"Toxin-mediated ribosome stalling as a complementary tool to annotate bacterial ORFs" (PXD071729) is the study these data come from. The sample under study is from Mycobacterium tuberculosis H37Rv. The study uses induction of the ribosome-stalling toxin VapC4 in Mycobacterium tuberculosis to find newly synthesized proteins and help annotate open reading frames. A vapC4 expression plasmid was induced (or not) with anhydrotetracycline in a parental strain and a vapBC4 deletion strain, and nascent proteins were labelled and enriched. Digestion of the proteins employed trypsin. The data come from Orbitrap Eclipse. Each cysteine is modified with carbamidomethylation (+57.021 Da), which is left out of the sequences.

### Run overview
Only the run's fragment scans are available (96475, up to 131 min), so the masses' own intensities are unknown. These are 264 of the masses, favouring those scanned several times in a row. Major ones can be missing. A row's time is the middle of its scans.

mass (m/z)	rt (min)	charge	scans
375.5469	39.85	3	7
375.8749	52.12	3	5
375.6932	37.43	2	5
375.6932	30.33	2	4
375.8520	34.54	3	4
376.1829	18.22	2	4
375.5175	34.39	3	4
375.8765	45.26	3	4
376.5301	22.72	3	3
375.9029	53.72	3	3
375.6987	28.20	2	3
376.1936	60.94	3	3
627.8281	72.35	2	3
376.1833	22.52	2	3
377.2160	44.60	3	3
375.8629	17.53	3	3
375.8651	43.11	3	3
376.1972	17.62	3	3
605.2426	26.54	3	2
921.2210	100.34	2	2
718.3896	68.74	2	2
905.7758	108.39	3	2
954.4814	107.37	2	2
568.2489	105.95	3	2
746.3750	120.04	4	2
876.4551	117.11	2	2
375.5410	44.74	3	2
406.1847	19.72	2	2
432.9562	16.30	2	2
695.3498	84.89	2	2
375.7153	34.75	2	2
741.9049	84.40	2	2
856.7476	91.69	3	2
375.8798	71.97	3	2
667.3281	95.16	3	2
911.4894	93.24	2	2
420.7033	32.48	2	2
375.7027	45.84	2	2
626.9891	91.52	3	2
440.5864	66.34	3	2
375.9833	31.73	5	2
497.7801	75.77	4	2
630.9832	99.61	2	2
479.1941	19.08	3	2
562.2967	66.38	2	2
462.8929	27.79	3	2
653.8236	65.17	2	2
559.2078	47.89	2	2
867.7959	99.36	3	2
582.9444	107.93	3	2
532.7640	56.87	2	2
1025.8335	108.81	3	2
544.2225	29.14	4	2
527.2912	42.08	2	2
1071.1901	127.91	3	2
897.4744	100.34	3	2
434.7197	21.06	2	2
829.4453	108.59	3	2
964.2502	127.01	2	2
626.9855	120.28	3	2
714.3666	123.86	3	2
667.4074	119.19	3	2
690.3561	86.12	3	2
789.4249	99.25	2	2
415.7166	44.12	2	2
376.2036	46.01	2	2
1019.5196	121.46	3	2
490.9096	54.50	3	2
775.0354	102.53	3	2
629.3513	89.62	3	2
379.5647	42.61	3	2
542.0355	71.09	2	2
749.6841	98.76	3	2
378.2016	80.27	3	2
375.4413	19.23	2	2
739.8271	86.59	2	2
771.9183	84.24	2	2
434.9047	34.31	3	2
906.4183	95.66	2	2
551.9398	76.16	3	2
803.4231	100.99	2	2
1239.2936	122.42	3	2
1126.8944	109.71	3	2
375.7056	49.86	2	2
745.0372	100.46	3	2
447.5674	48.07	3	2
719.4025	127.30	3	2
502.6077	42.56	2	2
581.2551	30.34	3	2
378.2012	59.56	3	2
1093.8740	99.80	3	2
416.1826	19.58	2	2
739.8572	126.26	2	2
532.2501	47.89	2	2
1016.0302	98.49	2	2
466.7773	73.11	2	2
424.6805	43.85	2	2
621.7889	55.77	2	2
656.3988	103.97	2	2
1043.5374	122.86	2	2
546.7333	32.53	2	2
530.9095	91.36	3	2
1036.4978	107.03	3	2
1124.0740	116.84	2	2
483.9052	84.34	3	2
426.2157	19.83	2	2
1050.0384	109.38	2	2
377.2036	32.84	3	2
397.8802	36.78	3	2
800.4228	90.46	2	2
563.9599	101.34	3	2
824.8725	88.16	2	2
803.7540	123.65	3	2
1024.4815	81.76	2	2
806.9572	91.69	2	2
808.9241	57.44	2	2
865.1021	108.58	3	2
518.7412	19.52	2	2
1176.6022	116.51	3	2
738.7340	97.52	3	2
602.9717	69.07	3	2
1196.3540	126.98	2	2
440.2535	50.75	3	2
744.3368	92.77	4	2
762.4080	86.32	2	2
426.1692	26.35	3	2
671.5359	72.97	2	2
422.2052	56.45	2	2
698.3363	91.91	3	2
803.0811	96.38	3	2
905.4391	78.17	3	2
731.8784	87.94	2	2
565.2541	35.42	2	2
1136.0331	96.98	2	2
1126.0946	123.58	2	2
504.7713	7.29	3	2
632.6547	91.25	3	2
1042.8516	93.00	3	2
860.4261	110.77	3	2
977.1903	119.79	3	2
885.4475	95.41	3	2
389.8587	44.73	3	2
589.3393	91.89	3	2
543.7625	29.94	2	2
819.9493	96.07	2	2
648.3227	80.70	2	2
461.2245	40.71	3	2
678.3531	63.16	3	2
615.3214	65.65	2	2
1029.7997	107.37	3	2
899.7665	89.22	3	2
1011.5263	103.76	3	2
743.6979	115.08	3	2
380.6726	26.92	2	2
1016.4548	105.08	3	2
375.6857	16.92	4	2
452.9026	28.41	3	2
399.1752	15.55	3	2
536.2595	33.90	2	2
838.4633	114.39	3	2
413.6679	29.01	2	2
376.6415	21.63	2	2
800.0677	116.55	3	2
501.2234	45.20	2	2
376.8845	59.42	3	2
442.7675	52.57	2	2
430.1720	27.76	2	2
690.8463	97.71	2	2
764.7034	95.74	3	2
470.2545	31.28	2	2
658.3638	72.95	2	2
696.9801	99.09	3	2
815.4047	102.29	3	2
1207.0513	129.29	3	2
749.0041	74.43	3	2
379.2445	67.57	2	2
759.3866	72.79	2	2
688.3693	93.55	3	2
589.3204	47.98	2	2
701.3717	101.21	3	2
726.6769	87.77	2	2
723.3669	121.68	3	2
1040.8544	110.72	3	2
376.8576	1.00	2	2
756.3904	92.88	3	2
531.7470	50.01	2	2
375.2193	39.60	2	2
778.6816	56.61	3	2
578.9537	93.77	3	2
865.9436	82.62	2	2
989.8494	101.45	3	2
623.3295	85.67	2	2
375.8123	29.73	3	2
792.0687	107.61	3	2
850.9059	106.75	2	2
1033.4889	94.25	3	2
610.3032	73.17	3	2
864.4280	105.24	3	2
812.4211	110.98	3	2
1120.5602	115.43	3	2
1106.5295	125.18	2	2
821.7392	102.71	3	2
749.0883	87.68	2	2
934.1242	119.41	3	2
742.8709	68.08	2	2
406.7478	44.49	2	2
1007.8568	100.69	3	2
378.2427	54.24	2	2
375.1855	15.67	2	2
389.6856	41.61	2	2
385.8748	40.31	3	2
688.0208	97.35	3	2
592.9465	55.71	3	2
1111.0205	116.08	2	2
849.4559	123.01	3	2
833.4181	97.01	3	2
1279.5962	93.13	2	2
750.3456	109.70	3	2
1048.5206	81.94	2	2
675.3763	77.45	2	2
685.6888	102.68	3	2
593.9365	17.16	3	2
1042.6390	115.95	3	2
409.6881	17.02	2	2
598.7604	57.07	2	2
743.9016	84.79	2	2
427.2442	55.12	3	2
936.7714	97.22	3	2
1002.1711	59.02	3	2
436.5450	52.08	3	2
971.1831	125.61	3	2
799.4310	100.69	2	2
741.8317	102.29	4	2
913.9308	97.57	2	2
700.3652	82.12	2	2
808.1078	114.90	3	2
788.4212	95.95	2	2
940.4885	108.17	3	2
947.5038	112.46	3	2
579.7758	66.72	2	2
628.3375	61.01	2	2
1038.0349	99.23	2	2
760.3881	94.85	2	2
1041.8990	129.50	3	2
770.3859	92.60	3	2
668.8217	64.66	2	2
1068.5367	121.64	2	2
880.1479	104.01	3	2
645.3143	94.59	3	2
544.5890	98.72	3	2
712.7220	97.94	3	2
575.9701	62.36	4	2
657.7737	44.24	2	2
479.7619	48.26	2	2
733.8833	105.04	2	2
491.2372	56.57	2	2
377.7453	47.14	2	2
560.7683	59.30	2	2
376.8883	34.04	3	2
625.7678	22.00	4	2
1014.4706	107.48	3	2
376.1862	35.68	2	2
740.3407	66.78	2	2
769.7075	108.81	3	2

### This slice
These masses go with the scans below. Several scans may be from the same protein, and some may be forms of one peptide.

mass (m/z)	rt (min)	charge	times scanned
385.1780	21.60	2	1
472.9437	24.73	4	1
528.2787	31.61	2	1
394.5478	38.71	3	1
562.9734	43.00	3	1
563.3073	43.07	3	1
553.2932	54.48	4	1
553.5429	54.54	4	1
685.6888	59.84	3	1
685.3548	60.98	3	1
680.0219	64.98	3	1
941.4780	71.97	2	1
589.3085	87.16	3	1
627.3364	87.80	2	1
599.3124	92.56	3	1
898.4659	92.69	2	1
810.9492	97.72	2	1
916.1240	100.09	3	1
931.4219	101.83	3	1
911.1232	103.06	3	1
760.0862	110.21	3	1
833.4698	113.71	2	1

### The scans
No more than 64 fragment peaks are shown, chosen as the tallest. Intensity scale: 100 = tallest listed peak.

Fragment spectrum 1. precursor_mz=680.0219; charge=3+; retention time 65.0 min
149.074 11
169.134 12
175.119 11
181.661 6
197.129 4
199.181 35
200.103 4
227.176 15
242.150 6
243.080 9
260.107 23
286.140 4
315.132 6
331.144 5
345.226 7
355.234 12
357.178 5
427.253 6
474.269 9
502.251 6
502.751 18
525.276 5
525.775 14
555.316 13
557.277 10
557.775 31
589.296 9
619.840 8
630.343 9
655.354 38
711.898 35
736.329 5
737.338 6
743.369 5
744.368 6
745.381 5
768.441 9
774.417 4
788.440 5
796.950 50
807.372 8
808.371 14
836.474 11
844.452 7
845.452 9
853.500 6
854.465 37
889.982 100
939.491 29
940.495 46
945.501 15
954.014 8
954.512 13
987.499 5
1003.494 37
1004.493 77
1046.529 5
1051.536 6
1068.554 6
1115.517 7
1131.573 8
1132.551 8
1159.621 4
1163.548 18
Peptide: MQADGLIAENAAPAGTPVRR
Match probability: 0.99
Assigned peaks:
149.074 11 unassigned
169.134 12 internal PV-CO
175.119 11 y1
181.661 6 unassigned
197.129 4 internal PV
199.181 35 internal LI-CO
200.103 4 internal QA
227.176 15 internal LI
242.150 6 unassigned
243.080 9 b2-NH3
260.107 23 b2
286.140 4 internal DGL
315.132 6 internal QAD
331.144 5 b3
345.226 7 unassigned
355.234 12 internal GLIA
357.178 5 internal ADGL
427.253 6 y8(2+)
474.269 9 unassigned
502.251 6 unassigned
502.751 18 unassigned
525.276 5 unassigned
525.775 14 unassigned
555.316 13 y11(2+)
557.277 10 unassigned
557.775 31 unassigned
589.296 9 unassigned
619.840 8 y12(2+)
630.343 9 unassigned
655.354 38 y13(2+)
711.898 35 y14(2+)
736.329 5 unassigned
737.338 6 unassigned
743.369 5 unassigned
744.368 6 unassigned
745.381 5 unassigned
768.441 9 y15(2+)
774.417 4 unassigned
788.440 5 y16-NH3(2+)
796.950 50 y16(2+)
807.372 8 unassigned
808.371 14 unassigned
836.474 11 y8-NH3
844.452 7 unassigned
845.452 9 y17-H2O(2+)
853.500 6 y8
854.465 37 y17(2+)
889.982 100 y18(2+)
939.491 29 unassigned
940.495 46 unassigned
945.501 15 y19-NH3(2+)
954.014 8 y19(2+)
954.512 13 y19(2+) isotope
987.499 5 unassigned
1003.494 37 unassigned
1004.493 77 unassigned
1046.529 5 unassigned
1051.536 6 unassigned
1068.554 6 unassigned
1115.517 7 unassigned
1131.573 8 unassigned
1132.551 8 unassigned
1159.621 4 unassigned
1163.548 18 unassigned

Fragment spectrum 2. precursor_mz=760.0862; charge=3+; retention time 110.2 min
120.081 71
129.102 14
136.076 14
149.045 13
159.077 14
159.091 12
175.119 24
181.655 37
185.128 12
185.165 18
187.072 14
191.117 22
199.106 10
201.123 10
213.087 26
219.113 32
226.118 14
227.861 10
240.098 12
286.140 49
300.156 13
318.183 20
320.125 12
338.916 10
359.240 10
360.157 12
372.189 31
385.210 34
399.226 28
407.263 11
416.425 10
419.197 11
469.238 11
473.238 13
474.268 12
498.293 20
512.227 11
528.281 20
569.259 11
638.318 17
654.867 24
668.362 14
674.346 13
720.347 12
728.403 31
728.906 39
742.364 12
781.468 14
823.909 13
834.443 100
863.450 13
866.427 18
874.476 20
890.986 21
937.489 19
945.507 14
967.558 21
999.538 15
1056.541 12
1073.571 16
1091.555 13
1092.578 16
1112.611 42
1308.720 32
Peptide: DAVVLLPDFPVPDLRNELQK
Match probability: 0.90
Assigned peaks:
120.081 71 Imm-F
129.102 14 y1-H2O
136.076 14 unassigned
149.045 13 unassigned
159.077 14 a2
159.091 12 unassigned
175.119 24 unassigned
181.655 37 unassigned
185.128 12 unassigned
185.165 18 unassigned
187.072 14 b2
191.117 22 unassigned
199.106 10 unassigned
201.123 10 unassigned
213.087 26 unassigned
219.113 32 unassigned
226.118 14 unassigned
227.861 10 unassigned
240.098 12 unassigned
286.140 49 b3
300.156 13 unassigned
318.183 20 unassigned
320.125 12 unassigned
338.916 10 unassigned
359.240 10 unassigned
360.157 12 internal PDF
372.189 31 unassigned
385.210 34 b4
399.226 28 unassigned
407.263 11 unassigned
416.425 10 unassigned
419.197 11 unassigned
469.238 11 unassigned
473.238 13 internal LPDF
474.268 12 unassigned
498.293 20 b5
512.227 11 unassigned
528.281 20 unassigned
569.259 11 unassigned
638.318 17 unassigned
654.867 24 y11(2+)
668.362 14 unassigned
674.346 13 unassigned
720.347 12 unassigned
728.403 31 y12(2+)
728.906 39 y12(2+) isotope
742.364 12 unassigned
781.468 14 unassigned
823.909 13 unassigned
834.443 100 y14(2+)
863.450 13 unassigned
866.427 18 unassigned
874.476 20 unassigned
890.986 21 y15(2+)
937.489 19 b17-NH3(2+)
945.507 14 unassigned
967.558 21 unassigned
999.538 15 unassigned
1056.541 12 unassigned
1073.571 16 unassigned
1091.555 13 unassigned
1092.578 16 unassigned
1112.611 42 y9
1308.720 32 y11

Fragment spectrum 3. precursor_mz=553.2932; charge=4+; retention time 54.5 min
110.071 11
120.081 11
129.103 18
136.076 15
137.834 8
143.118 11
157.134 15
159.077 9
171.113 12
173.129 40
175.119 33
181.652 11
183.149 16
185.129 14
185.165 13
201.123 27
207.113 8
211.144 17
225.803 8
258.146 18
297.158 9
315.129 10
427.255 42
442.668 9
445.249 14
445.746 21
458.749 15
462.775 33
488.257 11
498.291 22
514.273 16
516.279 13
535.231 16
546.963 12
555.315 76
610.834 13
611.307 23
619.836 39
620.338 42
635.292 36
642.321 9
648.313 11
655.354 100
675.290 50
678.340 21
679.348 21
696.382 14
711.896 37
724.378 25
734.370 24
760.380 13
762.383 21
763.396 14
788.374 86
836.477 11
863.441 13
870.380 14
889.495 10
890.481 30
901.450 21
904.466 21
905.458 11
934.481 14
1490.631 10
Against scan 1, this peptide measures about 172.10 Da heavier. Recurring here: that scan's y1, y8(2+), y11(2+), y12(2+), y13(2+) and y14(2+).
Peptide: RM[+15.9949]QADGLIAENAAPAGTPVRR
Match probability: 0.90
Assigned peaks:
110.071 11 unassigned
120.081 11 unassigned
129.103 18 unassigned
136.076 15 unassigned
137.834 8 unassigned
143.118 11 internal GL-CO
157.134 15 internal IA-CO
159.077 9 internal GT
171.113 12 internal GL
173.129 40 unassigned
175.119 33 y1
181.652 11 unassigned
183.149 16 unassigned
185.129 14 internal IA
185.165 13 unassigned
201.123 27 unassigned
207.113 8 unassigned
211.144 17 unassigned
225.803 8 unassigned
258.146 18 unassigned
297.158 9 internal APAG
315.129 10 internal QAD
427.255 42 y8(2+)
442.668 9 unassigned
445.249 14 unassigned
445.746 21 unassigned
458.749 15 unassigned
462.775 33 y9(2+)
488.257 11 unassigned
498.291 22 y10(2+)
514.273 16 unassigned
516.279 13 unassigned
535.231 16 unassigned
546.963 12 unassigned
555.315 76 y11(2+)
610.834 13 y12-H2O(2+)
611.307 23 unassigned
619.836 39 y12(2+)
620.338 42 y12(2+) isotope
635.292 36 unassigned
642.321 9 unassigned
648.313 11 unassigned
655.354 100 y13(2+)
675.290 50 b6
678.340 21 unassigned
679.348 21 b20(3+)
696.382 14 unassigned
711.896 37 y14(2+)
724.378 25 b7-CH4SO
734.370 24 unassigned
760.380 13 a7
762.383 21 unassigned
763.396 14 unassigned
788.374 86 b7
836.477 11 y8-NH3
863.441 13 unassigned
870.380 14 unassigned
889.495 10 unassigned
890.481 30 unassigned
901.450 21 b8
904.466 21 unassigned
905.458 11 unassigned
934.481 14 unassigned
1490.631 10 unassigned

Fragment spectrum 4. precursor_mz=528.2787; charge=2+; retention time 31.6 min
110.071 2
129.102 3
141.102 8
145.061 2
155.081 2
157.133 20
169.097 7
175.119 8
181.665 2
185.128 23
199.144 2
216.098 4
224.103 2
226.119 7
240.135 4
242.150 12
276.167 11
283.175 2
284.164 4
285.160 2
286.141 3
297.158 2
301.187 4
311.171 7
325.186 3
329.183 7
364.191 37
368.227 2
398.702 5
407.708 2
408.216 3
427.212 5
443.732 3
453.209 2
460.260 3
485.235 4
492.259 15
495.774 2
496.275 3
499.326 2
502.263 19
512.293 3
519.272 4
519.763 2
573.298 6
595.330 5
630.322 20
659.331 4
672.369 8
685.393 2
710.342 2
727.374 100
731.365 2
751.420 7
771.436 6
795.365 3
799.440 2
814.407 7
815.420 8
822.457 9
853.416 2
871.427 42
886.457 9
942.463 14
Peptide: LAGSPGAPETR
Match probability: 0.99
Assigned peaks:
110.071 2 unassigned
129.102 3 unassigned
141.102 8 internal AP-CO
145.061 2 internal GS
155.081 2 internal PG
157.133 20 a2
169.097 7 internal AP
175.119 8 y1
181.665 2 unassigned
185.128 23 b2
199.144 2 unassigned
216.098 4 internal AGS
224.103 2 unassigned
226.119 7 internal PGA
240.135 4 unassigned
242.150 12 b3
276.167 11 y2
283.175 2 unassigned
284.164 4 unassigned
285.160 2 unassigned
286.141 3 unassigned
297.158 2 unassigned
301.187 4 a4
311.171 7 b4-H2O
325.186 3 unassigned
329.183 7 b4
364.191 37 y7(2+)
368.227 2 unassigned
398.702 5 y8-H2O(2+)
407.708 2 y8(2+)
408.216 3 unassigned
427.212 5 y9-H2O(2+)
443.732 3 unassigned
453.209 2 unassigned
460.260 3 unassigned
485.235 4 y4-NH3
492.259 15 unassigned
495.774 2 unassigned
496.275 3 unassigned
499.326 2 unassigned
502.263 19 y4
512.293 3 unassigned
519.272 4 p-H2O(2+)
519.763 2 p-NH3(2+)
573.298 6 y5
595.330 5 unassigned
630.322 20 y6
659.331 4 unassigned
672.369 8 unassigned
685.393 2 unassigned
710.342 2 y7-NH3
727.374 100 y7
731.365 2 unassigned
751.420 7 unassigned
771.436 6 unassigned
795.365 3 unassigned
799.440 2 unassigned
814.407 7 y8
815.420 8 unassigned
822.457 9 unassigned
853.416 2 y9-H2O
871.427 42 y9
886.457 9 unassigned
942.463 14 y10

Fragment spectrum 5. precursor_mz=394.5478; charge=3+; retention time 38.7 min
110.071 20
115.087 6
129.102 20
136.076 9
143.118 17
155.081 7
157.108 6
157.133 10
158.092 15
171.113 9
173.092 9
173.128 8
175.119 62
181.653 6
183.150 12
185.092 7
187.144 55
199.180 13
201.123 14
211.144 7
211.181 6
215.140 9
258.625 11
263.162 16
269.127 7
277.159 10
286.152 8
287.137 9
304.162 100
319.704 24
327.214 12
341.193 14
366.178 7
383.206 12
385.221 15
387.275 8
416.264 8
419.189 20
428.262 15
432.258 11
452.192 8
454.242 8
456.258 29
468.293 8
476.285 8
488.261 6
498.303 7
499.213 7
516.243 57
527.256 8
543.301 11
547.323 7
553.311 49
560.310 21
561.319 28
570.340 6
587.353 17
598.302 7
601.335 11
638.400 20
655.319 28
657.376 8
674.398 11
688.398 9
Peptide: AVREPIPDER
Match probability: 0.99
Assigned peaks:
110.071 20 unassigned
115.087 6 unassigned
129.102 20 unassigned
136.076 9 unassigned
143.118 17 a2
155.081 7 unassigned
157.108 6 y1-H2O
157.133 10 unassigned
158.092 15 y1-NH3
171.113 9 b2
173.092 9 unassigned
173.128 8 unassigned
175.119 62 y1
181.653 6 unassigned
183.150 12 internal PI-CO
185.092 7 unassigned
187.144 55 unassigned
199.180 13 unassigned
201.123 14 unassigned
211.144 7 internal PI
211.181 6 unassigned
215.140 9 unassigned
258.625 11 y4(2+)
263.162 16 unassigned
269.127 7 unassigned
277.159 10 b5(2+)
286.152 8 y2-H2O
287.137 9 y2-NH3
304.162 100 y2
319.704 24 unassigned
327.214 12 b3
341.193 14 unassigned
366.178 7 unassigned
383.206 12 internal REP
385.221 15 internal VRE
387.275 8 unassigned
416.264 8 unassigned
419.189 20 y3
428.262 15 a4
432.258 11 unassigned
452.192 8 unassigned
454.242 8 unassigned
456.258 29 b4
468.293 8 unassigned
476.285 8 unassigned
488.261 6 unassigned
498.303 7 unassigned
499.213 7 y4-NH3
516.243 57 y4
527.256 8 unassigned
543.301 11 unassigned
547.323 7 unassigned
553.311 49 b5
560.310 21 unassigned
561.319 28 unassigned
570.340 6 unassigned
587.353 17 unassigned
598.302 7 unassigned
601.335 11 unassigned
638.400 20 unassigned
655.319 28 unassigned
657.376 8 unassigned
674.398 11 unassigned
688.398 9 unassigned

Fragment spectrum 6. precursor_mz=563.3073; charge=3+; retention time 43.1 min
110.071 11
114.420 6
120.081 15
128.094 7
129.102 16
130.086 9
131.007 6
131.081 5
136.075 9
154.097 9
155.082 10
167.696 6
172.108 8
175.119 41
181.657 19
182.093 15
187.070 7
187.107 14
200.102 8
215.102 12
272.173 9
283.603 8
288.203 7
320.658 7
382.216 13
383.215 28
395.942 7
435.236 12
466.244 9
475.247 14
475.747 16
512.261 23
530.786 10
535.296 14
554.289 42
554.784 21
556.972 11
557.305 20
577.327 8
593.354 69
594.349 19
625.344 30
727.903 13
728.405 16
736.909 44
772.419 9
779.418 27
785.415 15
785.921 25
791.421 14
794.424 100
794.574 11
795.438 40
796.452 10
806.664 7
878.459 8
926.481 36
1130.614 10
Peptide: VDSVRPHTGLLEAHR with an M+1 precursor
Match probability: 0.99
Assigned peaks:
110.071 11 Imm-H
114.420 6 unassigned
120.081 15 unassigned
128.094 7 unassigned
129.102 16 unassigned
130.086 9 unassigned
131.007 6 unassigned
131.081 5 unassigned
136.075 9 unassigned
154.097 9 unassigned
155.082 10 unassigned
167.696 6 unassigned
172.108 8 unassigned
175.119 41 y1
181.657 19 unassigned
182.093 15 unassigned
187.070 7 unassigned
187.107 14 a2
200.102 8 unassigned
215.102 12 b2
272.173 9 unassigned
283.603 8 unassigned
288.203 7 unassigned
320.658 7 unassigned
382.216 13 unassigned
383.215 28 y3
395.942 7 unassigned
435.236 12 unassigned
466.244 9 b9-H2O(2+)
475.247 14 b9(2+)
475.747 16 b9(2+) isotope
512.261 23 y4
530.786 10 unassigned
535.296 14 unassigned
554.289 42 unassigned
554.784 21 unassigned
556.972 11 p-H2O(3+)
557.305 20 b5
577.327 8 unassigned
593.354 69 unassigned
594.349 19 unassigned
625.344 30 y5
727.903 13 y13-H2O(2+)
728.405 16 y13-NH3(2+)
736.909 44 y13(2+)
772.419 9 unassigned
779.418 27 unassigned
785.415 15 y14-H2O(2+)
785.921 25 y14-H2O(2+) isotope
791.421 14 b7
794.424 100 y14(2+)
794.574 11 unassigned
795.438 40 y7
796.452 10 unassigned
806.664 7 unassigned
878.459 8 unassigned
926.481 36 unassigned
1130.614 10 y10

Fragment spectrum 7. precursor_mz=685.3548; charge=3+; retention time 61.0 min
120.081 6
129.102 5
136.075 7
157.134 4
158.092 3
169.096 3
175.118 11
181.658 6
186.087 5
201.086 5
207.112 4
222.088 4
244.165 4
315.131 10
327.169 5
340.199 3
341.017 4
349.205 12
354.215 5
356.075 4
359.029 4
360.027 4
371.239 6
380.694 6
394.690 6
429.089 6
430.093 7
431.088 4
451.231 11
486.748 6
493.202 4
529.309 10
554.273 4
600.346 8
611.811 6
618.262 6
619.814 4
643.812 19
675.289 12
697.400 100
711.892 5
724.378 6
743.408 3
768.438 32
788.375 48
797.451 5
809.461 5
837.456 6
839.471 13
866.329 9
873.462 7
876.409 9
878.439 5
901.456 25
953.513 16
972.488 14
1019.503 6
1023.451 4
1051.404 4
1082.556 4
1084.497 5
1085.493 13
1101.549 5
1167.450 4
Compared with scan 3, this peptide measures about 156.10 Da lighter. Shared peaks include that scan's b6, b7, b8 and y1. Shifted by that mass, divided by the ion's charge: scan 3's y8(2+) to 349.205 (y7(2+) here).
Peptide: RM[+15.9949]QADGLIAENAAPAGTPVR
Match probability: 0.99
Assigned peaks:
120.081 6 unassigned
129.102 5 unassigned
136.075 7 unassigned
157.134 4 unassigned
158.092 3 y1-NH3
169.096 3 internal AP
175.118 11 y1
181.658 6 unassigned
186.087 5 internal NA
201.086 5 internal AE
207.112 4 unassigned
222.088 4 unassigned
244.165 4 unassigned
315.131 10 internal QAD
327.169 5 internal PAGT
340.199 3 y7-H2O(2+)
341.017 4 unassigned
349.205 12 y7(2+)
354.215 5 y3-NH3
356.075 4 unassigned
359.029 4 unassigned
360.027 4 unassigned
371.239 6 y3
380.694 6 unassigned
394.690 6 b7(2+)
429.089 6 unassigned
430.093 7 unassigned
431.088 4 unassigned
451.231 11 b8(2+)
486.748 6 b9(2+)
493.202 4 unassigned
529.309 10 y5
554.273 4 unassigned
600.346 8 y6
611.811 6 unassigned
618.262 6 b5
619.814 4 unassigned
643.812 19 b12(2+)
675.289 12 b6
697.400 100 y7
711.892 5 unassigned
724.378 6 b7-CH4SO
743.408 3 unassigned
768.438 32 y8
788.375 48 b7
797.451 5 unassigned
809.461 5 unassigned
837.456 6 b8-CH4SO
839.471 13 y9
866.329 9 unassigned
873.462 7 a8
876.409 9 unassigned
878.439 5 unassigned
901.456 25 b8
953.513 16 y10
972.488 14 b9
1019.503 6 unassigned
1023.451 4 unassigned
1051.404 4 unassigned
1082.556 4 y11
1084.497 5 b10-NH3
1085.493 13 unassigned
1101.549 5 unassigned
1167.450 4 unassigned

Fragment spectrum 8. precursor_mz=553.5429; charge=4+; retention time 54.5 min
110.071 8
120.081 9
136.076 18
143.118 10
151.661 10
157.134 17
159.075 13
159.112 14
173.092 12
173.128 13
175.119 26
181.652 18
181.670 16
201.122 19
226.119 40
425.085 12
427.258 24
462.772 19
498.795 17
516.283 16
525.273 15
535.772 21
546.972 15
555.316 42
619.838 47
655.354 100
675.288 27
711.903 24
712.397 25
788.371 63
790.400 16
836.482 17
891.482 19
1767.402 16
Peptide: RM[+15.9949]QADGLIAENAAPAGTPVRR with an M+1 precursor
Match probability: 0.90
Assigned peaks:
110.071 8 unassigned
120.081 9 unassigned
136.076 18 unassigned
143.118 10 unassigned
151.661 10 unassigned
157.134 17 unassigned
159.075 13 internal GT
159.112 14 unassigned
173.092 12 unassigned
173.128 13 unassigned
175.119 26 y1
181.652 18 unassigned
181.670 16 unassigned
201.122 19 unassigned
226.119 40 internal PAG
425.085 12 unassigned
427.258 24 y8(2+)
462.772 19 y9(2+)
498.795 17 unassigned
516.283 16 unassigned
525.273 15 unassigned
535.772 21 unassigned
546.972 15 unassigned
555.316 42 y11(2+)
619.838 47 y12(2+)
655.354 100 y13(2+)
675.288 27 b6
711.903 24 y14(2+)
712.397 25 unassigned
788.371 63 b7
790.400 16 unassigned
836.482 17 y8-NH3
891.482 19 unassigned
1767.402 16 unassigned

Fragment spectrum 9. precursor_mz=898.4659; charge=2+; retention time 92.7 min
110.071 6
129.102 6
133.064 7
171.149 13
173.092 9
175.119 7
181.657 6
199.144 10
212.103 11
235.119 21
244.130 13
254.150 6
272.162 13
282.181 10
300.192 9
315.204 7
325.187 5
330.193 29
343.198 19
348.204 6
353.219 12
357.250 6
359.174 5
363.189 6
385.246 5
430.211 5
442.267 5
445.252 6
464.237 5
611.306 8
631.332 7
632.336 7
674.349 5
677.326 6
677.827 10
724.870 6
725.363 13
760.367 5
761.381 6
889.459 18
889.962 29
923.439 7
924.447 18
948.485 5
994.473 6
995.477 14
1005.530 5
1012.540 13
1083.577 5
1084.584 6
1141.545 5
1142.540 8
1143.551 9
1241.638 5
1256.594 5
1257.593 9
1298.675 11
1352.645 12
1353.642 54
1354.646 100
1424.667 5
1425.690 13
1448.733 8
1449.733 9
Peptide: HPLPAEQVEAIFTTDK
Match probability: 0.90
Assigned peaks:
110.071 6 Imm-H
129.102 6 y1-H2O
133.064 7 unassigned
171.149 13 unassigned
173.092 9 unassigned
175.119 7 unassigned
181.657 6 unassigned
199.144 10 unassigned
212.103 11 unassigned
235.119 21 b2
244.130 13 y2-H2O
254.150 6 unassigned
272.162 13 unassigned
282.181 10 internal LPA
300.192 9 unassigned
315.204 7 unassigned
325.187 5 unassigned
330.193 29 b3-H2O
343.198 19 unassigned
348.204 6 b3
353.219 12 unassigned
357.250 6 unassigned
359.174 5 unassigned
363.189 6 y3
385.246 5 unassigned
430.211 5 unassigned
442.267 5 unassigned
445.252 6 unassigned
464.237 5 y4
611.306 8 y5
631.332 7 unassigned
632.336 7 unassigned
674.349 5 unassigned
677.326 6 unassigned
677.827 10 unassigned
724.870 6 y13(2+)
725.363 13 unassigned
760.367 5 unassigned
761.381 6 unassigned
889.459 18 p-H2O(2+)
889.962 29 p-NH3(2+)
923.439 7 unassigned
924.447 18 unassigned
948.485 5 unassigned
994.473 6 unassigned
995.477 14 unassigned
1005.530 5 y9-H2O
1012.540 13 unassigned
1083.577 5 unassigned
1084.584 6 unassigned
1141.545 5 unassigned
1142.540 8 unassigned
1143.551 9 unassigned
1241.638 5 unassigned
1256.594 5 unassigned
1257.593 9 unassigned
1298.675 11 unassigned
1352.645 12 unassigned
1353.642 54 unassigned
1354.646 100 unassigned
1424.667 5 unassigned
1425.690 13 unassigned
1448.733 8 y13
1449.733 9 y13 isotope
Likely also present: VVTAAPNFAYEWAAQR, 2+, precursor 897.45. Ions: y1 175.119, b2 199.144, b3 300.192, b5 442.267, y4 445.252, y5 631.332, y7 923.439, y8 994.473, y9 1141.545, y11 1352.645

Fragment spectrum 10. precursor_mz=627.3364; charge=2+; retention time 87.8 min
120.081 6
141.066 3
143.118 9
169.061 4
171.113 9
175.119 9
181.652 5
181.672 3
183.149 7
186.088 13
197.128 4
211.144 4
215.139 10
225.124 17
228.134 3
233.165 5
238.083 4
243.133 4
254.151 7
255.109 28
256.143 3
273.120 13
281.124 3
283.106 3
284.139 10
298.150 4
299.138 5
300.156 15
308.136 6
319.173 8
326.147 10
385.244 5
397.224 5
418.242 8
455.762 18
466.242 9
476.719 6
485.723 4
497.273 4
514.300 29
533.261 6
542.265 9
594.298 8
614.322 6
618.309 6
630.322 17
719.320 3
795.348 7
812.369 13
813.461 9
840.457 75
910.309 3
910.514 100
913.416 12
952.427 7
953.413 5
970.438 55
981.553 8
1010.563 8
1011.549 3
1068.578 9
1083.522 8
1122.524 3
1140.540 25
Peptide: ANSAPWLPIER
Match probability: 0.99
Assigned peaks:
120.081 6 unassigned
141.066 3 unassigned
143.118 9 unassigned
169.061 4 b2-NH3
171.113 9 unassigned
175.119 9 y1
181.652 5 unassigned
181.672 3 unassigned
183.149 7 unassigned
186.088 13 b2
197.128 4 unassigned
211.144 4 unassigned
215.139 10 unassigned
225.124 17 unassigned
228.134 3 unassigned
233.165 5 unassigned
238.083 4 unassigned
243.133 4 unassigned
254.151 7 unassigned
255.109 28 b3-H2O
256.143 3 unassigned
273.120 13 b3
281.124 3 unassigned
283.106 3 unassigned
284.139 10 unassigned
298.150 4 unassigned
299.138 5 unassigned
300.156 15 unassigned
308.136 6 unassigned
319.173 8 unassigned
326.147 10 b4-H2O
385.244 5 unassigned
397.224 5 internal PWL
418.242 8 unassigned
455.762 18 y7(2+)
466.242 9 unassigned
476.719 6 unassigned
485.723 4 unassigned
497.273 4 y4-NH3
514.300 29 y4
533.261 6 unassigned
542.265 9 unassigned
594.298 8 unassigned
614.322 6 unassigned
618.309 6 unassigned
630.322 17 unassigned
719.320 3 unassigned
795.348 7 unassigned
812.369 13 unassigned
813.461 9 y6
840.457 75 unassigned
910.309 3 unassigned
910.514 100 y7
913.416 12 unassigned
952.427 7 unassigned
953.413 5 unassigned
970.438 55 unassigned
981.553 8 y8
1010.563 8 unassigned
1011.549 3 unassigned
1068.578 9 y9
1083.522 8 unassigned
1122.524 3 unassigned
1140.540 25 unassigned
Likely also present: ELGLPLPDAATR, 2+, precursor 626.85. Ions: b2 243.133, b3 300.156, y4 418.242, y6 630.322, y8 840.457, y10 1010.563

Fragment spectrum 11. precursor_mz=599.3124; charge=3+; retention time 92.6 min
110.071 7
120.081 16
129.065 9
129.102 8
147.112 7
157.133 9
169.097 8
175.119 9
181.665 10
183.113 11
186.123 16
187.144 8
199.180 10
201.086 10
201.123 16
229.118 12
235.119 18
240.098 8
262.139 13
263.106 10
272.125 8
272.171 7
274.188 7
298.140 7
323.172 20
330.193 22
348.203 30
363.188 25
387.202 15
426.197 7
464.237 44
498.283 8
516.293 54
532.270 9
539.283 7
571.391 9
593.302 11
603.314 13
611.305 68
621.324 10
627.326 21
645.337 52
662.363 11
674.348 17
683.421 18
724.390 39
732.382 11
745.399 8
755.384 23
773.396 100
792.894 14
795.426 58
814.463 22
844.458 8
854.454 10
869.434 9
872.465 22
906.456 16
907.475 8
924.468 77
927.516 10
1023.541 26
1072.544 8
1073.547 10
The same neutral mass as scan 9, at another charge and at about the same time. The peaks in common include scan 9's b2, b3, y3, y4 and y5.
Peptide: HPLPAEQVEAIFTTDK
Match probability: 0.99
Assigned peaks:
110.071 7 Imm-H
120.081 16 Imm-F
129.065 9 unassigned
129.102 8 y1-H2O
147.112 7 y1
157.133 9 unassigned
169.097 8 internal PA
175.119 9 unassigned
181.665 10 unassigned
183.113 11 unassigned
186.123 16 unassigned
187.144 8 unassigned
199.180 10 unassigned
201.086 10 internal AE
201.123 16 internal VE-CO
229.118 12 internal VE
235.119 18 b2
240.098 8 unassigned
262.139 13 y2
263.106 10 unassigned
272.125 8 unassigned
272.171 7 unassigned
274.188 7 unassigned
298.140 7 internal PAE
323.172 20 b6(2+)
330.193 22 b3-H2O
348.203 30 b3
363.188 25 y3
387.202 15 b7(2+)
426.197 7 internal PAEQ
464.237 44 y4
498.283 8 b5-H2O
516.293 54 b5
532.270 9 unassigned
539.283 7 unassigned
571.391 9 unassigned
593.302 11 unassigned
603.314 13 unassigned
611.305 68 y5
621.324 10 unassigned
627.326 21 b6-H2O
645.337 52 b6
662.363 11 unassigned
674.348 17 unassigned
683.421 18 unassigned
724.390 39 y6
732.382 11 unassigned
745.399 8 a7
755.384 23 b7-H2O
773.396 100 b7
792.894 14 unassigned
795.426 58 y7
814.463 22 unassigned
844.458 8 unassigned
854.454 10 b8-H2O
869.434 9 unassigned
872.465 22 b8
906.456 16 y8-H2O
907.475 8 unassigned
924.468 77 y8
927.516 10 unassigned
1023.541 26 y9
1072.544 8 b10
1073.547 10 b10 isotope
Likely also present: TLGLIGSAAPAAVAAAGDAAK, 3+, precursor 599.34. Ions: y6 532.270, y7 603.314, y8 674.348, y10 844.458

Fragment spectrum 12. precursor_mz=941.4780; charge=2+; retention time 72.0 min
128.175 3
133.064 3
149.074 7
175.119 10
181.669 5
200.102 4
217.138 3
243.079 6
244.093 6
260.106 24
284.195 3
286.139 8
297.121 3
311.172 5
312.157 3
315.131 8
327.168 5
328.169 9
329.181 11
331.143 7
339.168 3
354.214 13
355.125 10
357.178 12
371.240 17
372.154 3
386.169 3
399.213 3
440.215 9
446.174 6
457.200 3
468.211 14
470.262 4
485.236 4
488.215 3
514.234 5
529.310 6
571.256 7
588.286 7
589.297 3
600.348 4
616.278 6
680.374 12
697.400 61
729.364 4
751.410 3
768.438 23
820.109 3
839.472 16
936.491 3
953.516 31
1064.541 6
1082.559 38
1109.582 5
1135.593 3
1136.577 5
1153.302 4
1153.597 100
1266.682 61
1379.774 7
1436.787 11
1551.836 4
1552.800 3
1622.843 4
Compared with scan 1, this peptide measures about 156.10 Da lighter. Shared peaks include that scan's b2, b3 and y1. Moved by the same mass: that scan's y8 to 697.400 (y7 here).
Peptide: MQADGLIAENAAPAGTPVR
Match probability: 0.99
Assigned peaks:
128.175 3 unassigned
133.064 3 unassigned
149.074 7 unassigned
175.119 10 y1
181.669 5 unassigned
200.102 4 internal QA
217.138 3 unassigned
243.079 6 b2-NH3
244.093 6 internal EN
260.106 24 b2
284.195 3 internal GLI
286.139 8 internal DGL
297.121 3 unassigned
311.172 5 internal AAPA
312.157 3 unassigned
315.131 8 internal QAD
327.168 5 internal PAGT
328.169 9 unassigned
329.181 11 unassigned
331.143 7 b3
339.168 3 unassigned
354.214 13 y3-NH3
355.125 10 unassigned
357.178 12 internal ADGL
371.240 17 y3
372.154 3 internal QADG
386.169 3 internal AENA
399.213 3 unassigned
440.215 9 unassigned
446.174 6 b4
457.200 3 unassigned
468.211 14 unassigned
470.262 4 unassigned
485.236 4 unassigned
488.215 3 unassigned
514.234 5 unassigned
529.310 6 y5
571.256 7 unassigned
588.286 7 a6
589.297 3 unassigned
600.348 4 y6
616.278 6 b6
680.374 12 y7-NH3
697.400 61 y7
729.364 4 b7
751.410 3 y8-NH3
768.438 23 y8
820.109 3 unassigned
839.472 16 y9
936.491 3 y10-NH3
953.516 31 y10
1064.541 6 y11-H2O
1082.559 38 y11
1109.582 5 unassigned
1135.593 3 y12-H2O
1136.577 5 y12-NH3
1153.302 4 unassigned
1153.597 100 y12
1266.682 61 y13
1379.774 7 y14
1436.787 11 y15
1551.836 4 unassigned
1552.800 3 unassigned
1622.843 4 y17

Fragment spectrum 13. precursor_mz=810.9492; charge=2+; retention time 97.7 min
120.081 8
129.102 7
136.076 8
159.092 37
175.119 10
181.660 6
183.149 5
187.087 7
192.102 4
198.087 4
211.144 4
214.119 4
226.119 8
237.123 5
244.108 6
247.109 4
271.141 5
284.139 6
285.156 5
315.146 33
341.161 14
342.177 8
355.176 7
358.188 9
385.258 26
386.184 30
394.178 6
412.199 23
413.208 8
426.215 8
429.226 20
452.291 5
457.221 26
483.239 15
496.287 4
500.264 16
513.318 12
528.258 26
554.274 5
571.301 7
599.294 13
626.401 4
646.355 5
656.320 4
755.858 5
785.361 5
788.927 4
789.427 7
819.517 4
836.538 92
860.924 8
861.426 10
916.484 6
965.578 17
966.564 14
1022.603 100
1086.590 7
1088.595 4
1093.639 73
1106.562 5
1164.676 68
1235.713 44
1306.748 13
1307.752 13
Peptide: AGWAAAAGEPLLQPLR
Match probability: 0.99
Assigned peaks:
120.081 8 unassigned
129.102 7 unassigned
136.076 8 unassigned
159.092 37 Imm-W
175.119 10 y1
181.660 6 unassigned
183.149 5 internal PL-CO
187.087 7 unassigned
192.102 4 unassigned
198.087 4 unassigned
211.144 4 internal PL
214.119 4 internal AAA
226.119 8 internal QP
237.123 5 unassigned
244.108 6 internal GW
247.109 4 unassigned
271.141 5 internal AAAG
284.139 6 unassigned
285.156 5 internal AAAA
315.146 33 b3
341.161 14 unassigned
342.177 8 unassigned
355.176 7 unassigned
358.188 9 a4
385.258 26 y3
386.184 30 b4
394.178 6 unassigned
412.199 23 unassigned
413.208 8 unassigned
426.215 8 unassigned
429.226 20 a5
452.291 5 internal PLLQ
457.221 26 b5
483.239 15 unassigned
496.287 4 y4-NH3
500.264 16 a6
513.318 12 y4
528.258 26 b6
554.274 5 unassigned
571.301 7 a7
599.294 13 b7
626.401 4 y5
646.355 5 unassigned
656.320 4 b8
755.858 5 unassigned
785.361 5 b9
788.927 4 unassigned
789.427 7 unassigned
819.517 4 y7-NH3
836.538 92 y7
860.924 8 unassigned
861.426 10 unassigned
916.484 6 unassigned
965.578 17 y8
966.564 14 unassigned
1022.603 100 y9
1086.590 7 unassigned
1088.595 4 unassigned
1093.639 73 y10
1106.562 5 unassigned
1164.676 68 y11
1235.713 44 y12
1306.748 13 y13
1307.752 13 y13 isotope

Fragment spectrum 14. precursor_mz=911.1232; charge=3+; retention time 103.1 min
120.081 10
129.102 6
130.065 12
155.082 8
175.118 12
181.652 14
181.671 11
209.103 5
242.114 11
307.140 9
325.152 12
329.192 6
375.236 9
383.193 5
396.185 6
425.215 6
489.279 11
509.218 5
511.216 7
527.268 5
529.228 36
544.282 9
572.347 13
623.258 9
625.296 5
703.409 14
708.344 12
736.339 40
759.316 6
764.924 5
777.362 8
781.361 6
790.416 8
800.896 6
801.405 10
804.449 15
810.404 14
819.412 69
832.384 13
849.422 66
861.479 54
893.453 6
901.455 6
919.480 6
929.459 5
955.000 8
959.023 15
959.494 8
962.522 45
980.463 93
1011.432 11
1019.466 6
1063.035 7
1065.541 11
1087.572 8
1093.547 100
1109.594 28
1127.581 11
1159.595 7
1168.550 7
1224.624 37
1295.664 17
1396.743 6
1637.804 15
Peptide: AHGQDGGLLMIPGSTADFTGTTLNSLR with an M+1 precursor
Match probability: 0.99
Assigned peaks:
120.081 10 Imm-F
129.102 6 unassigned
130.065 12 unassigned
155.082 8 internal PG
175.118 12 y1
181.652 14 unassigned
181.671 11 unassigned
209.103 5 b2
242.114 11 internal PGS
307.140 9 unassigned
325.152 12 unassigned
329.192 6 unassigned
375.236 9 y3
383.193 5 unassigned
396.185 6 unassigned
425.215 6 b9(2+)
489.279 11 y4
509.218 5 unassigned
511.216 7 unassigned
527.268 5 unassigned
529.228 36 internal PGSTAD
544.282 9 unassigned
572.347 13 unassigned
623.258 9 b7
625.296 5 unassigned
703.409 14 y6
708.344 12 a8
736.339 40 b8
759.316 6 unassigned
764.924 5 unassigned
777.362 8 unassigned
781.361 6 unassigned
790.416 8 unassigned
800.896 6 unassigned
801.405 10 unassigned
804.449 15 y7
810.404 14 y16-H2O(2+)
819.412 69 y16(2+)
832.384 13 unassigned
849.422 66 b9
861.479 54 y8
893.453 6 unassigned
901.455 6 unassigned
919.480 6 unassigned
929.459 5 unassigned
955.000 8 unassigned
959.023 15 unassigned
959.494 8 unassigned
962.522 45 y9
980.463 93 b10
1011.432 11 unassigned
1019.466 6 unassigned
1063.035 7 unassigned
1065.541 11 unassigned
1087.572 8 unassigned
1093.547 100 b11
1109.594 28 y10
1127.581 11 unassigned
1159.595 7 unassigned
1168.550 7 unassigned
1224.624 37 y11
1295.664 17 y12
1396.743 6 unassigned
1637.804 15 y16

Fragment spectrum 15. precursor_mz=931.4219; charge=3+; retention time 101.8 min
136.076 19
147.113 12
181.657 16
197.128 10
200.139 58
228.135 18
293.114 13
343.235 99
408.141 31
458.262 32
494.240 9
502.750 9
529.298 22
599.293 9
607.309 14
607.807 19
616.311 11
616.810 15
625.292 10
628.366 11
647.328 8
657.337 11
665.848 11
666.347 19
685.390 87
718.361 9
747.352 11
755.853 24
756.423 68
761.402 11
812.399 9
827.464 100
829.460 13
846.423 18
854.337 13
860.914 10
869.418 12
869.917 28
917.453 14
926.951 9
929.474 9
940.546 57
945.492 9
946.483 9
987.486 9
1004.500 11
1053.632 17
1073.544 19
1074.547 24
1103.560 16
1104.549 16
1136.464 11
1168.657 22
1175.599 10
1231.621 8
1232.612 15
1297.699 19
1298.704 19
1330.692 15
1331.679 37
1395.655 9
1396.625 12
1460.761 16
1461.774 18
Peptide: none found

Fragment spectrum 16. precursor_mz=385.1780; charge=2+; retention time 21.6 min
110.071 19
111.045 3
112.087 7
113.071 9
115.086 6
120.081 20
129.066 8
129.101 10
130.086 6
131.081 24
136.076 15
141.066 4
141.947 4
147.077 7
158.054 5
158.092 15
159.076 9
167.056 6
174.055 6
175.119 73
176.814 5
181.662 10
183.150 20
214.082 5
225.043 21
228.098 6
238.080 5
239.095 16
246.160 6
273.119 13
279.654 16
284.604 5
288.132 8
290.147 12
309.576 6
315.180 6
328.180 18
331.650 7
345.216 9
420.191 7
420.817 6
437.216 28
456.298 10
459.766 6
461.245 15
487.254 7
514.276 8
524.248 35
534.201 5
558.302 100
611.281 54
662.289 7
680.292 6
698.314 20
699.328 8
Peptide: ASSSFDR
Match probability: 0.99
Assigned peaks:
110.071 19 unassigned
111.045 3 unassigned
112.087 7 Imm-R-NH3
113.071 9 unassigned
115.086 6 unassigned
120.081 20 Imm-F
129.066 8 unassigned
129.101 10 unassigned
130.086 6 unassigned
131.081 24 a2
136.076 15 unassigned
141.066 4 b2-H2O
141.947 4 unassigned
147.077 7 unassigned
158.054 5 unassigned
158.092 15 y1-NH3
159.076 9 b2
167.056 6 unassigned
174.055 6 unassigned
175.119 73 y1
176.814 5 unassigned
181.662 10 unassigned
183.150 20 unassigned
214.082 5 unassigned
225.043 21 unassigned
228.098 6 b3-H2O
238.080 5 unassigned
239.095 16 unassigned
246.160 6 unassigned
273.119 13 y2-NH3
279.654 16 unassigned
284.604 5 unassigned
288.132 8 unassigned
290.147 12 y2
309.576 6 unassigned
315.180 6 unassigned
328.180 18 unassigned
331.650 7 unassigned
345.216 9 unassigned
420.191 7 y3-NH3
420.817 6 unassigned
437.216 28 y3
456.298 10 unassigned
459.766 6 unassigned
461.245 15 unassigned
487.254 7 unassigned
514.276 8 unassigned
524.248 35 y4
534.201 5 unassigned
558.302 100 unassigned
611.281 54 y5
662.289 7 unassigned
680.292 6 unassigned
698.314 20 y6
699.328 8 unassigned

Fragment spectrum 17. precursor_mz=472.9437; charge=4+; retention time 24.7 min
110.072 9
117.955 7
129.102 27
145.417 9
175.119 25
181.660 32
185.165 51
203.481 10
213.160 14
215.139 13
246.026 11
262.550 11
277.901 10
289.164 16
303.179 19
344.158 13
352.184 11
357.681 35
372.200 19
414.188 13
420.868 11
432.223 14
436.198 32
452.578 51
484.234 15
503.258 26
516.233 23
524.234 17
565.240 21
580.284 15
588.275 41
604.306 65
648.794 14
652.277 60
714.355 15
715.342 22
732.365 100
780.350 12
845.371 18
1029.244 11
Peptide: unassigned

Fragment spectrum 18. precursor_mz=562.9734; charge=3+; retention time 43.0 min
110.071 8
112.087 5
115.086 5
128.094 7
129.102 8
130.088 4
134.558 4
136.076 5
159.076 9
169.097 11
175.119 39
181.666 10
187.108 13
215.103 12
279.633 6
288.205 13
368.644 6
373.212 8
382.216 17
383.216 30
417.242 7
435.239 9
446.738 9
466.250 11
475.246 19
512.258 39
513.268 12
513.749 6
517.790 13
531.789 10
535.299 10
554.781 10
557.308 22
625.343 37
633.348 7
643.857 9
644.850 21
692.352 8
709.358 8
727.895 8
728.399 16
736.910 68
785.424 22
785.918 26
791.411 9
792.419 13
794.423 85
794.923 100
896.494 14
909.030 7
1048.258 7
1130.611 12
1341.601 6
Peptide: VDSVRPHTGLLEAHR
Match probability: 0.99
Assigned peaks:
110.071 8 Imm-H
112.087 5 Imm-R-NH3
115.086 5 unassigned
128.094 7 unassigned
129.102 8 unassigned
130.088 4 unassigned
134.558 4 unassigned
136.076 5 unassigned
159.076 9 internal TG
169.097 11 unassigned
175.119 39 y1
181.666 10 unassigned
187.108 13 a2
215.103 12 b2
279.633 6 unassigned
288.205 13 unassigned
368.644 6 unassigned
373.212 8 unassigned
382.216 17 unassigned
383.216 30 y3
417.242 7 unassigned
435.239 9 unassigned
446.738 9 b8(2+)
466.250 11 unassigned
475.246 19 b9(2+)
512.258 39 y4
513.268 12 unassigned
513.749 6 unassigned
517.790 13 unassigned
531.789 10 b10(2+)
535.299 10 unassigned
554.781 10 unassigned
557.308 22 b5
625.343 37 y5
633.348 7 unassigned
643.857 9 y11(2+)
644.850 21 unassigned
692.352 8 unassigned
709.358 8 unassigned
727.895 8 y13-H2O(2+)
728.399 16 y13-NH3(2+)
736.910 68 y13(2+)
785.424 22 y14-H2O(2+)
785.918 26 y14-NH3(2+)
791.411 9 b7
792.419 13 unassigned
794.423 85 y14(2+)
794.923 100 y14(2+) isotope
896.494 14 y8
909.030 7 unassigned
1048.258 7 unassigned
1130.611 12 y10
1341.601 6 unassigned

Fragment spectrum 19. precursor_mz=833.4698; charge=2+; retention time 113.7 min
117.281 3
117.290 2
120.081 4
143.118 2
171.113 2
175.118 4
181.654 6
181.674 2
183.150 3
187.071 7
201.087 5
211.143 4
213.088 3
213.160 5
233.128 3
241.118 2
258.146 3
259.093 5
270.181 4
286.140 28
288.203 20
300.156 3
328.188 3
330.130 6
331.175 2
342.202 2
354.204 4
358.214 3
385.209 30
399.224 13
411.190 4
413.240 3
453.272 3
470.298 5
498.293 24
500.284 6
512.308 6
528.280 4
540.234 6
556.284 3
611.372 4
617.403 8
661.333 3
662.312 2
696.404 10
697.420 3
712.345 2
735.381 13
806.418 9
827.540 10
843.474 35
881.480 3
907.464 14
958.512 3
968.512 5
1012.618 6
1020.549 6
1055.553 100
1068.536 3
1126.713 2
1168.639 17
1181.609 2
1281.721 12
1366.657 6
Compared with scan 2, the neutral mass is about 612.31 Da lighter. Shared peaks include that scan's b2, b3, b4 and b5. Shifted by that mass, divided by the ion's charge: scan 2's y11 to 696.404 (y6 here), y14(2+) to 528.280 (y9(2+) here).
Peptide: DAVVLLPDFPVPDLR
Match probability: 0.90
Assigned peaks:
117.281 3 unassigned
117.290 2 unassigned
120.081 4 Imm-F
143.118 2 internal AV-CO
171.113 2 internal AV
175.118 4 y1
181.654 6 unassigned
181.674 2 unassigned
183.150 3 internal LP-CO
187.071 7 b2
201.087 5 unassigned
211.143 4 internal LP
213.088 3 internal PD
213.160 5 internal VL
233.128 3 unassigned
241.118 2 unassigned
258.146 3 a3
259.093 5 unassigned
270.181 4 internal AVV
286.140 28 b3
288.203 20 y2
300.156 3 unassigned
328.188 3 unassigned
330.130 6 unassigned
331.175 2 unassigned
342.202 2 unassigned
354.204 4 unassigned
358.214 3 unassigned
385.209 30 b4
399.224 13 unassigned
411.190 4 unassigned
413.240 3 unassigned
453.272 3 unassigned
470.298 5 a5
498.293 24 b5
500.284 6 y4
512.308 6 unassigned
528.280 4 y9(2+)
540.234 6 unassigned
556.284 3 unassigned
611.372 4 b6
617.403 8 unassigned
661.333 3 unassigned
662.312 2 unassigned
696.404 10 y6
697.420 3 unassigned
712.345 2 unassigned
735.381 13 unassigned
806.418 9 unassigned
827.540 10 unassigned
843.474 35 y7
881.480 3 unassigned
907.464 14 unassigned
958.512 3 unassigned
968.512 5 unassigned
1012.618 6 unassigned
1020.549 6 unassigned
1055.553 100 y9
1068.536 3 unassigned
1126.713 2 unassigned
1168.639 17 y10
1181.609 2 unassigned
1281.721 12 y11
1366.657 6 unassigned

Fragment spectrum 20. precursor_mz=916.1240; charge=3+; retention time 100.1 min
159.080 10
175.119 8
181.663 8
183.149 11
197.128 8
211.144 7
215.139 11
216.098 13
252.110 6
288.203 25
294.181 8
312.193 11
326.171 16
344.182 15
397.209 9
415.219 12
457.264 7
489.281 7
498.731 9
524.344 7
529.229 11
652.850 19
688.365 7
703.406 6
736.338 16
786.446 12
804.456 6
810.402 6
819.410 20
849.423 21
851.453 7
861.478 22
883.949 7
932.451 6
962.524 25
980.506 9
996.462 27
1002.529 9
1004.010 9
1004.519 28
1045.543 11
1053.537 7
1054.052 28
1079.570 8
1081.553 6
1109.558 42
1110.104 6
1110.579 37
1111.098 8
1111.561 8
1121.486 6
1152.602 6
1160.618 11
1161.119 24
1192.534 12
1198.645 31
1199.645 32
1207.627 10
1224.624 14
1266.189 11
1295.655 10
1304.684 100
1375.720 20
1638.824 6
Peptide: AHGQDGGLLM[+15.9949]IPGSTADFTGTTLNSLR
Match probability: 0.99
Assigned peaks:
159.080 10 unassigned
175.119 8 y1
181.663 8 unassigned
183.149 11 unassigned
197.128 8 unassigned
211.144 7 unassigned
215.139 11 unassigned
216.098 13 unassigned
252.110 6 unassigned
288.203 25 y2
294.181 8 unassigned
312.193 11 unassigned
326.171 16 unassigned
344.182 15 unassigned
397.209 9 unassigned
415.219 12 unassigned
457.264 7 unassigned
489.281 7 y4
498.731 9 b10(2+)
524.344 7 unassigned
529.229 11 internal PGSTAD
652.850 19 unassigned
688.365 7 unassigned
703.406 6 y6
736.338 16 b8
786.446 12 y7-H2O
804.456 6 y7
810.402 6 y16-H2O(2+)
819.410 20 y16(2+)
849.423 21 b9
851.453 7 unassigned
861.478 22 y8
883.949 7 unassigned
932.451 6 unassigned
962.524 25 y9
980.506 9 unassigned
996.462 27 b10
1002.529 9 unassigned
1004.010 9 unassigned
1004.519 28 unassigned
1045.543 11 b11-CH4SO
1053.537 7 y20-H2O(2+)
1054.052 28 y20-NH3(2+)
1079.570 8 unassigned
1081.553 6 unassigned
1109.558 42 unassigned
1110.104 6 unassigned
1110.579 37 y22-H2O(2+)
1111.098 8 unassigned
1111.561 8 unassigned
1121.486 6 unassigned
1152.602 6 unassigned
1160.618 11 unassigned
1161.119 24 unassigned
1192.534 12 unassigned
1198.645 31 unassigned
1199.645 32 unassigned
1207.627 10 unassigned
1224.624 14 y11
1266.189 11 unassigned
1295.655 10 y12
1304.684 100 unassigned
1375.720 20 unassigned
1638.824 6 unassigned
Likely also present: LTEIAPGAVETEFSLVR, 2+, precursor 916.49. Ions: b2 215.139, b3 344.182, b4 457.264, y8 980.506, y9 1079.570, y11 1207.627, y12 1304.684, y13 1375.720

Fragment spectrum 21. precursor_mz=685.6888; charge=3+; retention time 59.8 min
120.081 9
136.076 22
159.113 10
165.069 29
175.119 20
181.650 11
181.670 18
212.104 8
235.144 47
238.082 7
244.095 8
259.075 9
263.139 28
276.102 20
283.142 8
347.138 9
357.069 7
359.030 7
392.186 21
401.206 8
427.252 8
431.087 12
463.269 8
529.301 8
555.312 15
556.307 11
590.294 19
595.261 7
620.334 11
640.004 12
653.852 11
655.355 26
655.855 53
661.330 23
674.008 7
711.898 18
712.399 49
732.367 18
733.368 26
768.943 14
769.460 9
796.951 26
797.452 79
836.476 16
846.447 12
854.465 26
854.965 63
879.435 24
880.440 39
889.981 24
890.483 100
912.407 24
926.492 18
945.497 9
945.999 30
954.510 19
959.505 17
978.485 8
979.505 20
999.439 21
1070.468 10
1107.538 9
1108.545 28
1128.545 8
Peptide: M[+15.9949]QADGLIAENAAPAGTPVRR with an M+1 precursor
Match probability: 0.90
Assigned peaks:
120.081 9 unassigned
136.076 22 unassigned
159.113 10 unassigned
165.069 29 unassigned
175.119 20 y1
181.650 11 unassigned
181.670 18 unassigned
212.104 8 b2-CH4SO
235.144 47 unassigned
238.082 7 unassigned
244.095 8 unassigned
259.075 9 b2-NH3
263.139 28 unassigned
276.102 20 b2
283.142 8 b3-CH4SO
347.138 9 b3
357.069 7 unassigned
359.030 7 unassigned
392.186 21 unassigned
401.206 8 unassigned
427.252 8 y8(2+)
431.087 12 unassigned
463.269 8 unassigned
529.301 8 unassigned
555.312 15 y11(2+)
556.307 11 unassigned
590.294 19 unassigned
595.261 7 unassigned
620.334 11 unassigned
640.004 12 unassigned
653.852 11 unassigned
655.355 26 y13(2+)
655.855 53 y13(2+) isotope
661.330 23 unassigned
674.008 7 unassigned
711.898 18 y14(2+)
712.399 49 y14(2+) isotope
732.367 18 unassigned
733.368 26 unassigned
768.943 14 unassigned
769.460 9 unassigned
796.951 26 y16(2+)
797.452 79 y16(2+) isotope
836.476 16 y8-NH3
846.447 12 unassigned
854.465 26 y17(2+)
854.965 63 y17(2+) isotope
879.435 24 unassigned
880.440 39 unassigned
889.981 24 y18(2+)
890.483 100 y18(2+) isotope
912.407 24 unassigned
926.492 18 unassigned
945.497 9 y19-NH3(2+)
945.999 30 y19-NH3(2+) isotope
954.510 19 unassigned
959.505 17 unassigned
978.485 8 unassigned
979.505 20 unassigned
999.439 21 unassigned
1070.468 10 unassigned
1107.538 9 unassigned
1108.545 28 unassigned
1128.545 8 unassigned

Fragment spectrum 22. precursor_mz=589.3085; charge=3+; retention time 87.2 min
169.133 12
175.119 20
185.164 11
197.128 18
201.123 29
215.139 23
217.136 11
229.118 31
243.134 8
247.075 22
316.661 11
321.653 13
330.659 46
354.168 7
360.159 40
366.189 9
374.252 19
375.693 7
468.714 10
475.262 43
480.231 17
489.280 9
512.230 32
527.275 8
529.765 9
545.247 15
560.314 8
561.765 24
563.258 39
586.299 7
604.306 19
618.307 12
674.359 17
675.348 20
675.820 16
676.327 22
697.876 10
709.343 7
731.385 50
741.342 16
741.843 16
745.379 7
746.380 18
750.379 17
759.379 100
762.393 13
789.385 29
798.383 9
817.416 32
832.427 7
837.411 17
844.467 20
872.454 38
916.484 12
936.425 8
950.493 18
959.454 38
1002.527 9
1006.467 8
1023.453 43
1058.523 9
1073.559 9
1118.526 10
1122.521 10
Peptide: ELELLDHVAAAEGATAR
Match probability: 0.99
Assigned peaks:
169.133 12 unassigned
175.119 20 y1
185.164 11 unassigned
197.128 18 unassigned
201.123 29 unassigned
215.139 23 a2
217.136 11 unassigned
229.118 31 unassigned
243.134 8 b2
247.075 22 unassigned
316.661 11 unassigned
321.653 13 unassigned
330.659 46 unassigned
354.168 7 b3-H2O
360.159 40 unassigned
366.189 9 unassigned
374.252 19 unassigned
375.693 7 unassigned
468.714 10 unassigned
475.262 43 y5
480.231 17 unassigned
489.280 9 unassigned
512.230 32 unassigned
527.275 8 y11(2+)
529.765 9 unassigned
545.247 15 unassigned
560.314 8 unassigned
561.765 24 unassigned
563.258 39 unassigned
586.299 7 y6-H2O
604.306 19 y6
618.307 12 unassigned
674.359 17 unassigned
675.348 20 y7
675.820 16 unassigned
676.327 22 unassigned
697.876 10 y14(2+)
709.343 7 unassigned
731.385 50 unassigned
741.342 16 unassigned
741.843 16 unassigned
745.379 7 unassigned
746.380 18 y8
750.379 17 unassigned
759.379 100 unassigned
762.393 13 y15(2+)
789.385 29 unassigned
798.383 9 unassigned
817.416 32 y9
832.427 7 b7-H2O
837.411 17 unassigned
844.467 20 unassigned
872.454 38 unassigned
916.484 12 y10
936.425 8 unassigned
950.493 18 unassigned
959.454 38 unassigned
1002.527 9 b9-H2O
1006.467 8 unassigned
1023.453 43 unassigned
1058.523 9 unassigned
1073.559 9 b10-H2O
1118.526 10 unassigned
1122.521 10 unassigned
Likely also present: FRDGSPVIMDLVSM[+15.9949]DNADAKR, 4+, precursor 589.04. Ions: y3 374.252, y4 489.280, y5 560.314, b5 563.258, y6 674.359, b7 759.379, y7 789.385, y8 936.425, y9 1023.453, b10 1118.526, y10 1122.521

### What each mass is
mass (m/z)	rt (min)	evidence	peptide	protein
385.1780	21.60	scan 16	ASSSFDR	Conserved protein (P71704)
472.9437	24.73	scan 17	not assigned	-
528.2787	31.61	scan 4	LAGSPGAPETR	Conserved protein (O53260)
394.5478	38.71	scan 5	AVREPIPDER	Rv3818
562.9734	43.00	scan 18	VDSVRPHTGLLEAHR	Conserved protein (O53260)
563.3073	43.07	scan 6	VDSVRPHTGLLEAHR with an M+1 precursor	Conserved protein (O53260)
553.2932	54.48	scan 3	RM[+15.9949]QADGLIAENAAPAGTPVRR	Conserved protein (P71704)
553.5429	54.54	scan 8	RM[+15.9949]QADGLIAENAAPAGTPVRR with an M+1 precursor	Conserved protein (P71704)
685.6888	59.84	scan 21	M[+15.9949]QADGLIAENAAPAGTPVRR with an M+1 precursor	Conserved protein (P71704)
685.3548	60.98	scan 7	RM[+15.9949]QADGLIAENAAPAGTPVR	Conserved protein (P71704)
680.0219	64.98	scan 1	MQADGLIAENAAPAGTPVRR	Conserved protein (P71704)
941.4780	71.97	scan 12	MQADGLIAENAAPAGTPVR	Conserved protein (P71704)
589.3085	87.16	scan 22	ELELLDHVAAAEGATAR	Conserved protein (O53260)
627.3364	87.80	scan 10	ANSAPWLPIER	Conserved protein (O53260)
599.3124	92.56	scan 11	HPLPAEQVEAIFTTDK	Rv3818
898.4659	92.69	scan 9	HPLPAEQVEAIFTTDK	Rv3818
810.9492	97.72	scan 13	AGWAAAAGEPLLQPLR	Rv3818
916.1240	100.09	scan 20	AHGQDGGLLM[+15.9949]IPGSTADFTGTTLNSLR	Rv3818
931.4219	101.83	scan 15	not assigned	-
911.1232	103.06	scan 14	AHGQDGGLLMIPGSTADFTGTTLNSLR with an M+1 precursor	Rv3818
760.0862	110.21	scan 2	DAVVLLPDFPVPDLRNELQK	Rv3818
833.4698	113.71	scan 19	DAVVLLPDFPVPDLR	Rv3818

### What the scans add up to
- Scans 1, 3, 7, 8, 12, 16 and 21: 5 peptides of Conserved protein (Rv0047c, P71704). These scans cover residues 45-65 and 137-143 of its 180 residues.
- Scans 2, 5, 9, 11, 13, 14, 19 and 20: 6 peptides of Putative Rieske 2Fe-2S iron-sulfur protein Rv3818 (Rv3818, P9WH21). These scans cover residues 76-95, 260-302, 322-337 and 375-384 of its 516 residues.
- Scans 4, 6, 10, 18 and 22: 4 peptides of Conserved protein (Rv3013, O53260). These scans cover residues 73-104 and 134-155 of its 218 residues.